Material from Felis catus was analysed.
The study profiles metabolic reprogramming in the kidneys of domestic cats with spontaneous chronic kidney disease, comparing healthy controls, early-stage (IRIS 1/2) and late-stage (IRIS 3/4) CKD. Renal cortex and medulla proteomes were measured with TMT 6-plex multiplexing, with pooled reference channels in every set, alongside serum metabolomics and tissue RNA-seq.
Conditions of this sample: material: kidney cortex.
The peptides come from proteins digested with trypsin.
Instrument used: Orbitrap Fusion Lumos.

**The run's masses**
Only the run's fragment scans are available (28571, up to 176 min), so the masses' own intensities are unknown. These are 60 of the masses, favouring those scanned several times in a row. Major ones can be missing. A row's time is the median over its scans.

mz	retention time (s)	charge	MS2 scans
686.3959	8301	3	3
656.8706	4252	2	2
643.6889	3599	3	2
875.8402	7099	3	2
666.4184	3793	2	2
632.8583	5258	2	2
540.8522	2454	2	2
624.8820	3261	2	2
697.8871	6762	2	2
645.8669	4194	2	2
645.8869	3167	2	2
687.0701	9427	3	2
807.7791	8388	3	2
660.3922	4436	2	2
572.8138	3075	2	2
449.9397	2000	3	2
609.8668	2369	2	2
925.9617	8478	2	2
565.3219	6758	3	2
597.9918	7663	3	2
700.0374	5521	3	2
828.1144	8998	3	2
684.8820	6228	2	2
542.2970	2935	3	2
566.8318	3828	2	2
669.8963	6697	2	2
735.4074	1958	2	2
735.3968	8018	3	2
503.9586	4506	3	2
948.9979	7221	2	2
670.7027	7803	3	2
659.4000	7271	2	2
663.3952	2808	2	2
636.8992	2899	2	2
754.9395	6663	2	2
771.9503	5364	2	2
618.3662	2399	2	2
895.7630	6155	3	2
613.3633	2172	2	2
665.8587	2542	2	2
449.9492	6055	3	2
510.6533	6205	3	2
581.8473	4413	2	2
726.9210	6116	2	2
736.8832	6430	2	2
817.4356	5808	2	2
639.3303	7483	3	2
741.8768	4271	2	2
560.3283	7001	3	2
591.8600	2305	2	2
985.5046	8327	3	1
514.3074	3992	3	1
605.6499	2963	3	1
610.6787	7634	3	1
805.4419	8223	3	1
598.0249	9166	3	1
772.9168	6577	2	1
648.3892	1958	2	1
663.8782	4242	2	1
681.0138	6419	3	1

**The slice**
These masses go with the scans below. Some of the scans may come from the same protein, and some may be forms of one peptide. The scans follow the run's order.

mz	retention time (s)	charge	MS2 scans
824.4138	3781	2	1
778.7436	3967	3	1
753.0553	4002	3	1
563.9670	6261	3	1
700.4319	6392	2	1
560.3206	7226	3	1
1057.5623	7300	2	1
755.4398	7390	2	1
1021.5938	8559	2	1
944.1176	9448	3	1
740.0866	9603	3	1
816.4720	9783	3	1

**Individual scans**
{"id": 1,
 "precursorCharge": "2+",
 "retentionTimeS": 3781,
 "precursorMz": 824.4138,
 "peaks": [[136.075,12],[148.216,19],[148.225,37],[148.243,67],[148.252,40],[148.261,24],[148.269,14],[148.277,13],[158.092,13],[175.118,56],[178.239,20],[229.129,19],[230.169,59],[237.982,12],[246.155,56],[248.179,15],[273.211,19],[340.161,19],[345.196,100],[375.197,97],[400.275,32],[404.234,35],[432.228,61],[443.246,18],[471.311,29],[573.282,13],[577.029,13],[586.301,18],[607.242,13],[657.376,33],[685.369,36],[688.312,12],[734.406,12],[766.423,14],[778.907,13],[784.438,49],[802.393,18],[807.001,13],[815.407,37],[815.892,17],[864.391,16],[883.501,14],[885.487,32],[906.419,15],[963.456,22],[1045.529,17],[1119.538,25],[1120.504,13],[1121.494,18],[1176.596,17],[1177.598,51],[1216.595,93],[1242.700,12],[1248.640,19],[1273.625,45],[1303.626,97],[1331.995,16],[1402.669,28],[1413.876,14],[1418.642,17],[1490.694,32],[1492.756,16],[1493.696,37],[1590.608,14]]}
Peak assignments: 175.12 y1, 246.16 y2, 375.20 y3, 864.39 y7, 963.46 y8, 1119.54 y10, 1216.60 y11, 1303.63 y12, 345.20 b1, 432.23 b2, 586.30 b4, 685.37 b5, 784.44 b6, 885.49 b7, 1273.63 b10, 1402.67 b11, 158.09 y1-17, 229.13 y2-17, 766.42 b6-18, 404.23 a2, 657.38 a5, 815.41 parent-18(2+), 815.89 parent-17(2+), 230.17 cleaved tag
Possible sequences: {"[TMT6plex]-DSPGVVTC[Carbamidomethyl]LDEAR": "firm"}

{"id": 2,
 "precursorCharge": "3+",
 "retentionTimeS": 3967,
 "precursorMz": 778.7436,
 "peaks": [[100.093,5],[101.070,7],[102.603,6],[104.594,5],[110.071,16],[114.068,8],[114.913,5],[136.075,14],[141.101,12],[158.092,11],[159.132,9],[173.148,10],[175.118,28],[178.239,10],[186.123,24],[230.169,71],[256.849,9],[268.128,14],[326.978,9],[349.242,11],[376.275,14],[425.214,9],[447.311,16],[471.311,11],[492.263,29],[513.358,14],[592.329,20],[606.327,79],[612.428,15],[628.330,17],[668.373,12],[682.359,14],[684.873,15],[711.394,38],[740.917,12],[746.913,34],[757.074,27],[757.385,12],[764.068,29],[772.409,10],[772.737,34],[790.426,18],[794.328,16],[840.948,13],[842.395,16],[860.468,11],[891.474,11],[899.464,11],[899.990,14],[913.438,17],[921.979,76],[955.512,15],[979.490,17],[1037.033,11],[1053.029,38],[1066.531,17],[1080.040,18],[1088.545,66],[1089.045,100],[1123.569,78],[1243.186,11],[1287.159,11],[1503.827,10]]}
Peak assignments: 175.12 y1, 425.21 y3, 842.40 y7, 913.44 y8, 1123.57 y10, 740.92 y11(2+), 921.98 y14(2+), 979.49 y15(2+), 492.26 b2, 606.33 b6(2+), 711.39 b8(2+), 746.91 b9(2+), 790.43 b10(2+), 840.95 b11(2+), 891.47 b12(2+), 955.51 b13(2+), 1037.03 b14(2+), 158.09 y1-17, 349.24 a1, 772.74 parent-18(3+), 101.07 imm(Q), 136.08 imm(Y), 230.17 cleaved tag
Possible sequences: {"[TMT6plex]-FDTTC[Carbamidomethyl]K[TMT6plex]PLASTTQYSR": "firm"}

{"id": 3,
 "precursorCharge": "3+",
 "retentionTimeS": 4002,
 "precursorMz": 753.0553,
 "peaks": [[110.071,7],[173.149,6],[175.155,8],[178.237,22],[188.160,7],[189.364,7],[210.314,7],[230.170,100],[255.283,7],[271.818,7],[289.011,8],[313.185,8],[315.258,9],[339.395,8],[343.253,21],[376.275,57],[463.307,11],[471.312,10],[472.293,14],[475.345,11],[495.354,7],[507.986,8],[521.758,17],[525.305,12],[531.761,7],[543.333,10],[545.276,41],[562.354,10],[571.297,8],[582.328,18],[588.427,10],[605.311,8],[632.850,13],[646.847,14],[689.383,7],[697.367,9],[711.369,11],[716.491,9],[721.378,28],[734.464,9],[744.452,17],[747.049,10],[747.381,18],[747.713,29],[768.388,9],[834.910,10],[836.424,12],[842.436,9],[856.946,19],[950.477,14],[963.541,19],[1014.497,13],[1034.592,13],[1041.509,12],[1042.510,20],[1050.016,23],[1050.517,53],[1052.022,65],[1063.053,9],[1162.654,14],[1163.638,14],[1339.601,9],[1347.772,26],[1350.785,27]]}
Peak assignments: 376.28 y1, 562.35 y2, 836.42 y4, 856.95 y9(2+), 545.28 b3, 525.31 b5(2+), 1163.64 b6, 582.33 b6(2+), 646.85 b7(2+), 711.37 b8(2+), 768.39 b9(2+), 747.05 parent-18(3+), 747.38 parent-17(3+), 230.17 cleaved tag, 747.71 parent-17(3+) 13C
Possible sequences: {"[TMT6plex]-EADK[TMT6plex]FNEENC[Carbamidomethyl]WK[TMT6plex]": "firm"}

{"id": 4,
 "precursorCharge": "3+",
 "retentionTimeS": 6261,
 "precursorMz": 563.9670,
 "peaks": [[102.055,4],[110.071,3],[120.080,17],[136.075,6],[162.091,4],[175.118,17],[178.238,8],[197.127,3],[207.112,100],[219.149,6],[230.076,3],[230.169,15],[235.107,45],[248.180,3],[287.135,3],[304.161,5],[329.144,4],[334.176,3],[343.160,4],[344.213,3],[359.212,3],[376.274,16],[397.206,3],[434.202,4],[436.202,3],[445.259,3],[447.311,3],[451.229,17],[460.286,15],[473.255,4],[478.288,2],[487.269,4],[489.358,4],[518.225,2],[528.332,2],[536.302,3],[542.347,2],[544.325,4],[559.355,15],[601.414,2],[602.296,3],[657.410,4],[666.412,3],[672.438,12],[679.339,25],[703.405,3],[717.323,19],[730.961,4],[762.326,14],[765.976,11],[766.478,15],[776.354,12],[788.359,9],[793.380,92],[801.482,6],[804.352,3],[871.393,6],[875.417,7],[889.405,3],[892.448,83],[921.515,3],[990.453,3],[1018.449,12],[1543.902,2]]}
Peak assignments: 175.12 y1, 460.29 y4, 559.36 y5, 672.44 y6, 801.48 y7, 344.21 b1, 473.26 b2, 602.30 b3, 717.32 b4, 788.36 b5, 889.41 b6, 1018.45 b7, 871.39 b6-18, 445.26 a2, 990.45 a7, 102.06 imm(E), 230.17 cleaved tag
Possible sequences: {"[TMT6plex]-NEEDATELVTLAR": "firm"}

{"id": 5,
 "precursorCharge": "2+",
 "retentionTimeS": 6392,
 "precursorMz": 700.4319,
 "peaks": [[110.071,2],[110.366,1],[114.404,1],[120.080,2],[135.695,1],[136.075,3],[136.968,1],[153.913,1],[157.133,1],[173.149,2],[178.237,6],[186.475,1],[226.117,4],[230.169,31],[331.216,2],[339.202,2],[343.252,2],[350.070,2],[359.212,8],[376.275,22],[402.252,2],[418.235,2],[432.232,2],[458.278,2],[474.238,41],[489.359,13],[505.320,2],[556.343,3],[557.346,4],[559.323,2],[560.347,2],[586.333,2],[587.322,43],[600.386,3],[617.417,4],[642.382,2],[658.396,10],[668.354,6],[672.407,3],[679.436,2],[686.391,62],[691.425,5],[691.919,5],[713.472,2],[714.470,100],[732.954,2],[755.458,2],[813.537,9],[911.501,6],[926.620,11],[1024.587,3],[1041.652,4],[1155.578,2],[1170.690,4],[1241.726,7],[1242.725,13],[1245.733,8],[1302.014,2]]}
Peak assignments: 376.28 y1, 489.36 y2, 617.42 y3, 714.47 y4, 813.54 y5, 926.62 y6, 1041.65 y7, 359.21 b1, 474.24 b2, 587.32 b3, 686.39 b4, 911.50 b6, 1024.59 b7, 600.39 y3-17, 331.22 a1, 559.32 a3, 658.40 a4, 691.43 parent-18(2+), 691.92 parent-17(2+), 226.12 PQ internal, 339.20 PQL internal, 230.17 cleaved tag
Possible sequences: {"[TMT6plex]-EDLVPQLK[TMT6plex]": "firm"}

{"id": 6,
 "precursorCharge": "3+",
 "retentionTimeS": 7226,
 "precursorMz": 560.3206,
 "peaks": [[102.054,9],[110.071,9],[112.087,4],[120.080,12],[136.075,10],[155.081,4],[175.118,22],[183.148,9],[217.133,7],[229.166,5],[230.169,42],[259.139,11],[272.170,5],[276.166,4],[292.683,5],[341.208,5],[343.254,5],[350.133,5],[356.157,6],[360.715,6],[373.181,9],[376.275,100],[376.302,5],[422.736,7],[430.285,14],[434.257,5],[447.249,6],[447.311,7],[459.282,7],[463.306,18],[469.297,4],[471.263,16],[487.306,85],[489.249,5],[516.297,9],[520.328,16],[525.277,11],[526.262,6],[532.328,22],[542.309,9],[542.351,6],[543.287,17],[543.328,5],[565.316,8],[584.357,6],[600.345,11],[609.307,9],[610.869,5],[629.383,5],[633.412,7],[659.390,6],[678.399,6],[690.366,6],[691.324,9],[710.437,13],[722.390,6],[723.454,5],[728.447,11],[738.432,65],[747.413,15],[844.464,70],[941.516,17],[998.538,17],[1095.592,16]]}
Peak assignments: 175.12 y1, 272.17 y2, 600.35 y5, 747.41 y6, 844.46 y7, 422.74 y7(2+), 941.52 y8, 471.26 y8(2+), 998.54 y9, 1095.59 y10, 430.29 b2, 487.31 b3, 584.36 b4, 738.43 b6, 469.30 b3-18, 710.44 a6, 155.08 GP internal, 112.09 imm(R-17), 120.08 imm(F), 230.17 cleaved tag
Possible sequences: {"[TMT6plex]-SLGPPGPPFNITPR": "firm"}

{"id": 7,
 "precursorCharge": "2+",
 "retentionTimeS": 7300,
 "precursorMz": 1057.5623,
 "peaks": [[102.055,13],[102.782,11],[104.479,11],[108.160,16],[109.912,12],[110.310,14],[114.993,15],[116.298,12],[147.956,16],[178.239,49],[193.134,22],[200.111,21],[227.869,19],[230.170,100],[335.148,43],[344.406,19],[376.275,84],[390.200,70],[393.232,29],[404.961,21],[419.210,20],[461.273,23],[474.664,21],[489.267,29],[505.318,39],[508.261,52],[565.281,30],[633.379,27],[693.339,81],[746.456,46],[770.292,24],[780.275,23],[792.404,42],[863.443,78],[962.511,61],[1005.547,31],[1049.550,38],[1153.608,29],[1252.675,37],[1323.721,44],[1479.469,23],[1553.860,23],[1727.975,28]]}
Peak assignments: 376.28 y1, 505.32 y2, 633.38 y3, 746.46 y4, 1005.55 y7, 393.23 b1, 508.26 b2, 565.28 b3, 693.34 b4, 792.40 b5, 863.44 b6, 962.51 b7, 102.06 imm(E), 230.17 cleaved tag
Possible sequences: {"[TMT6plex]-YDGQVAVFGSDLQEK[TMT6plex]": "firm"}

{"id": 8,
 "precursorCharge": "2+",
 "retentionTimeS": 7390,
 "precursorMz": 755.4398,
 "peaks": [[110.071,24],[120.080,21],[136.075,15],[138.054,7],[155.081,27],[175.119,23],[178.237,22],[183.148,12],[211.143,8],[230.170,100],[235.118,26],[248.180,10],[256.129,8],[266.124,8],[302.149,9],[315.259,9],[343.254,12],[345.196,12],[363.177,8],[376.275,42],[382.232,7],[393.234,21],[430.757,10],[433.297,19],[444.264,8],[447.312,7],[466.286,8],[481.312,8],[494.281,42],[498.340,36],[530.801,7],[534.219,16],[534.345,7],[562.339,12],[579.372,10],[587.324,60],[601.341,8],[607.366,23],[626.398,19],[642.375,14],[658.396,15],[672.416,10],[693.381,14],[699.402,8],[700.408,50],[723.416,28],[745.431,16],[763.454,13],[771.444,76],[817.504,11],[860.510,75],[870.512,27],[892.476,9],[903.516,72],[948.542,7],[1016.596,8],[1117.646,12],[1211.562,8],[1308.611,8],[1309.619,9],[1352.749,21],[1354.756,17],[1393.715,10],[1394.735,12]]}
Peak assignments: 376.28 y1, 433.30 y2, 562.34 y3, 693.38 y4, 903.52 y6, 1016.60 y7, 1117.65 y8, 393.23 b1, 494.28 b2, 607.37 b3, 817.50 b5, 948.54 b6, 466.29 a2, 579.37 a3, 136.08 imm(Y), 230.17 cleaved tag
Possible sequences: {"[TMT6plex]-YTLPLMEGK[TMT6plex]": "firm"}
Likely interfering peptide: [TMT6plex]-DLELAVPGTYDPHQPIIR/3 at m/z 755.08, with 175.12 y1, 498.34 y4, 587.32 b3, 626.40 y5, 700.41 b4, 763.45 y6, 771.44 b5, 860.51 y7, 870.51 b6, 1393.72 y12

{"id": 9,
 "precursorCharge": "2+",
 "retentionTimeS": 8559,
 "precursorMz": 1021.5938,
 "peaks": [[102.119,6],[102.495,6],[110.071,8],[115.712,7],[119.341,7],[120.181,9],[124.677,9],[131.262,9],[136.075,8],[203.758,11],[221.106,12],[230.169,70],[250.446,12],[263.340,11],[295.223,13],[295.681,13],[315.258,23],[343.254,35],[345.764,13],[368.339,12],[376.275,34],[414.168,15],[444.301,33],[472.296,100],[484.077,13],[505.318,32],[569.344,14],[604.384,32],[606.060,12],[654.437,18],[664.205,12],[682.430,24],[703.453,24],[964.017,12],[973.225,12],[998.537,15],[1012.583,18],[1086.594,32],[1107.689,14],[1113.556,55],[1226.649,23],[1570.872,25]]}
Peak assignments: 376.28 y1, 505.32 y2, 604.38 y3, 703.45 y4, 1570.87 y12, 343.25 b1, 472.30 b2, 569.34 b3, 682.43 b4, 998.54 b7, 1113.56 b8, 1226.65 b9, 315.26 a1, 444.30 a2, 654.44 a4, 1012.58 parent-18(2+), 230.17 cleaved tag
Possible sequences: {"[TMT6plex]-LEPISNDDLLVVEK[TMT6plex]": "firm"}

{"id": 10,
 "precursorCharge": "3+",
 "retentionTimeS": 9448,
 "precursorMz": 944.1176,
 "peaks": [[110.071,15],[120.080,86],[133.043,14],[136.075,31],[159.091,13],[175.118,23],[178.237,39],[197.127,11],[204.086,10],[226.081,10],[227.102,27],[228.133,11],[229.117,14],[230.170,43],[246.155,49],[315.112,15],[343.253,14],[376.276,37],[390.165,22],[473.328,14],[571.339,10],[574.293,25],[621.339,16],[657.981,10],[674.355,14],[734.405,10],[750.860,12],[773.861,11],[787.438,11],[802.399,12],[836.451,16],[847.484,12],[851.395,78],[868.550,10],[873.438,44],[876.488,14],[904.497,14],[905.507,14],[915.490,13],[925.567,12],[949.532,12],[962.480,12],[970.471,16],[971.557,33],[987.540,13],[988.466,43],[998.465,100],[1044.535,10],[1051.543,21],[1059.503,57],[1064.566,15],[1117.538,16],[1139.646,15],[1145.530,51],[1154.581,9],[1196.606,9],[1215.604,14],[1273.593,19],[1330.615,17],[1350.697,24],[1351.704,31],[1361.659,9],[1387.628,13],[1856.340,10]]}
Peak assignments: 175.12 y1, 246.16 y2, 574.29 y5, 802.40 y7, 873.44 y8, 988.47 y9, 1059.50 y10, 1330.62 y13, 343.25 b1, 621.34 b3, 851.40 b5, 998.47 b6, 1145.53 b7, 1273.59 b8, 1387.63 b9, 970.47 a6, 1117.54 a7, 228.13 NL internal, 229.12 LD internal, 120.08 imm(F), 136.08 imm(Y), 230.17 cleaved tag
Possible sequences: {"[TMT6plex]-IYDDDFFQNLDGVAN[Deamidated]ALDNVDAR": "firm"}

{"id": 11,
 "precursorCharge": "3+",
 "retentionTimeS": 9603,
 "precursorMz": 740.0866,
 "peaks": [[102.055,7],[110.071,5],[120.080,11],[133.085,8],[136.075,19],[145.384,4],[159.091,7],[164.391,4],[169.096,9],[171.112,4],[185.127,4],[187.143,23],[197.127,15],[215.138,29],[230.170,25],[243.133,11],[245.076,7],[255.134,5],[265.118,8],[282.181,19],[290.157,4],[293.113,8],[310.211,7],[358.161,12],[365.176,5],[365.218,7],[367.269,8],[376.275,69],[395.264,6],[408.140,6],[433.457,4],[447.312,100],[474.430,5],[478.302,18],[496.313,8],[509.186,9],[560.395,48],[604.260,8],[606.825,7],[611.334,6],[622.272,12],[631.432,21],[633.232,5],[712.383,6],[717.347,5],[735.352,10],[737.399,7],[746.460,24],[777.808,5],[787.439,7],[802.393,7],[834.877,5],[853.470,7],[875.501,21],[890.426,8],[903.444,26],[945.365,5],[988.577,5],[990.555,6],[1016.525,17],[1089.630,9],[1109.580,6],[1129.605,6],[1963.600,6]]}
Peak assignments: 376.28 y1, 447.31 y2, 560.40 y3, 631.43 y4, 746.46 y5, 875.50 y6, 988.58 y7, 1089.63 y8, 215.14 b2, 622.27 b5, 735.35 b6, 903.44 b8, 1016.53 b9, 1129.61 b10, 365.22 y5-17(2+), 197.13 b2-18, 604.26 b5-18, 717.35 b6-18, 187.14 a2, 169.10 PA internal, 185.13 AI internal, 243.13 IE internal, 245.08 ED internal, 265.12 TY internal, 282.18 LPA internal, 293.11 YE internal, 358.16 EDL internal, 395.26 LPAI internal, 408.14 YED internal, 496.31 PAIIT internal, 509.19 TYED internal, 102.06 imm(E), 136.08 imm(Y), 230.17 cleaved tag
Possible sequences: {"ITYEDLPAIITIEDAIAK[TMT6plex]": "firm"}

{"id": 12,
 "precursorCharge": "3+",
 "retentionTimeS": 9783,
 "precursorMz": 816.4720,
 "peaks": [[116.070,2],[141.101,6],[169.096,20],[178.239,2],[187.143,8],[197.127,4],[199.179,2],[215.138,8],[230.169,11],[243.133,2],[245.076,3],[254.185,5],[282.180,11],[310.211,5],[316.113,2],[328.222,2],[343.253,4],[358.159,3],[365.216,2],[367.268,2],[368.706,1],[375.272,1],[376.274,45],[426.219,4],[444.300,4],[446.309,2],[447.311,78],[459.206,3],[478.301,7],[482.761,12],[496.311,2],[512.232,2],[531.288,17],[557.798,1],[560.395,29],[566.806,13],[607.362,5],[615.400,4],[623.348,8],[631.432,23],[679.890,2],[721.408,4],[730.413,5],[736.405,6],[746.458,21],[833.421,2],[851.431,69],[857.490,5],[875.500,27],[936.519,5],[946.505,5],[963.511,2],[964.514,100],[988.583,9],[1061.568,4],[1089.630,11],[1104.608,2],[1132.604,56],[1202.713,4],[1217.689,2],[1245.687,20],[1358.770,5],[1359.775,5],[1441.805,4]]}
Relative to scan 11, the neutral mass is about 229.16 Da heavier. Recurring here: scan 11's y1, y2, y3, y4, y5, y6, y7 and y8. Moved by the same mass: that scan's b2 to 444.30, b5 to 851.43, b6 to 964.51, b8 to 1132.60, b9 to 1245.69.
Peak assignments: 376.27 y1, 447.31 y2, 560.40 y3, 631.43 y4, 746.46 y5, 875.50 y6, 988.58 y7, 1089.63 y8, 1202.71 y9, 343.25 b1, 444.30 b2, 607.36 b3, 736.41 b4, 851.43 b5, 964.51 b6, 1061.57 b7, 1132.60 b8, 1245.69 b9, 1358.77 b10, 365.22 y5-17(2+), 857.49 y6-18, 833.42 b5-18, 946.51 b6-18, 1441.81 b11-18, 936.52 a6, 1104.61 a8, 1217.69 a9, 141.10 PA-28 internal, 169.10 PA internal, 187.14 IT-28 internal, 197.13 IT-18 internal, 215.14 IT internal, 243.13 IE internal, 245.08 ED internal, 282.18 LPA internal, 310.21 IIT-18 internal, 316.11 EDA internal, 328.22 IIT internal, 358.16 EDL internal, 459.21 TIED internal, 496.31 PAIIT internal, 230.17 cleaved tag, 1359.78 b10 13C
Possible sequences: {"[TMT6plex]-ITYEDLPAIITIEDAIAK[TMT6plex]": "firm"}

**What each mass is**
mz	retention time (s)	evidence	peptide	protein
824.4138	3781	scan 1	[TMT6plex]-DSPGVVTC[Carbamidomethyl]LDEAR	UBA1
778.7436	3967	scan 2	[TMT6plex]-FDTTC[Carbamidomethyl]K[TMT6plex]PLASTTQYSR	MYOF
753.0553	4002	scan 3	[TMT6plex]-EADK[TMT6plex]FNEENC[Carbamidomethyl]WK[TMT6plex]	XDH
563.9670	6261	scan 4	[TMT6plex]-NEEDATELVTLAR	UBA1
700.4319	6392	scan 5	[TMT6plex]-EDLVPQLK[TMT6plex]	MYOF
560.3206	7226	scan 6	[TMT6plex]-SLGPPGPPFNITPR	MYOF
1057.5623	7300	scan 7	[TMT6plex]-YDGQVAVFGSDLQEK[TMT6plex]	UBA1
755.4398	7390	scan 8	[TMT6plex]-YTLPLMEGK[TMT6plex]	MYOF
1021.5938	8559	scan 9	[TMT6plex]-LEPISNDDLLVVEK[TMT6plex]	MYOF
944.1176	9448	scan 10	[TMT6plex]-IYDDDFFQNLDGVAN[Deamidated]ALDNVDAR	UBA1
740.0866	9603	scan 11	ITYEDLPAIITIEDAIAK[TMT6plex]	XDH
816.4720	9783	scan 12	[TMT6plex]-ITYEDLPAIITIEDAIAK[TMT6plex]	XDH

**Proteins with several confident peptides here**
- Scans 1, 4, 7 and 10: 4 peptides of Ubiquitin-like modifier-activating enzyme 1 (UBA1, A0ABI7WAR7). These scans cover residues 241-253, 365-377, 465-479 and 573-595 of its 1072 residues.
- Scans 2, 5, 6, 8 and 9: 5 peptides of C2 domain-containing protein (MYOF, A0ABI7XJ63). These scans cover residues 554-567, 606-621, 704-712, 1409-1416 and 1789-1802 of its 2080 residues.
- Scans 3, 11 and 12: 2 peptides of Xanthine dehydrogenase/oxidase (XDH, Q9MYW6). These scans cover residues 686-703 and 982-993 of its 1331 residues.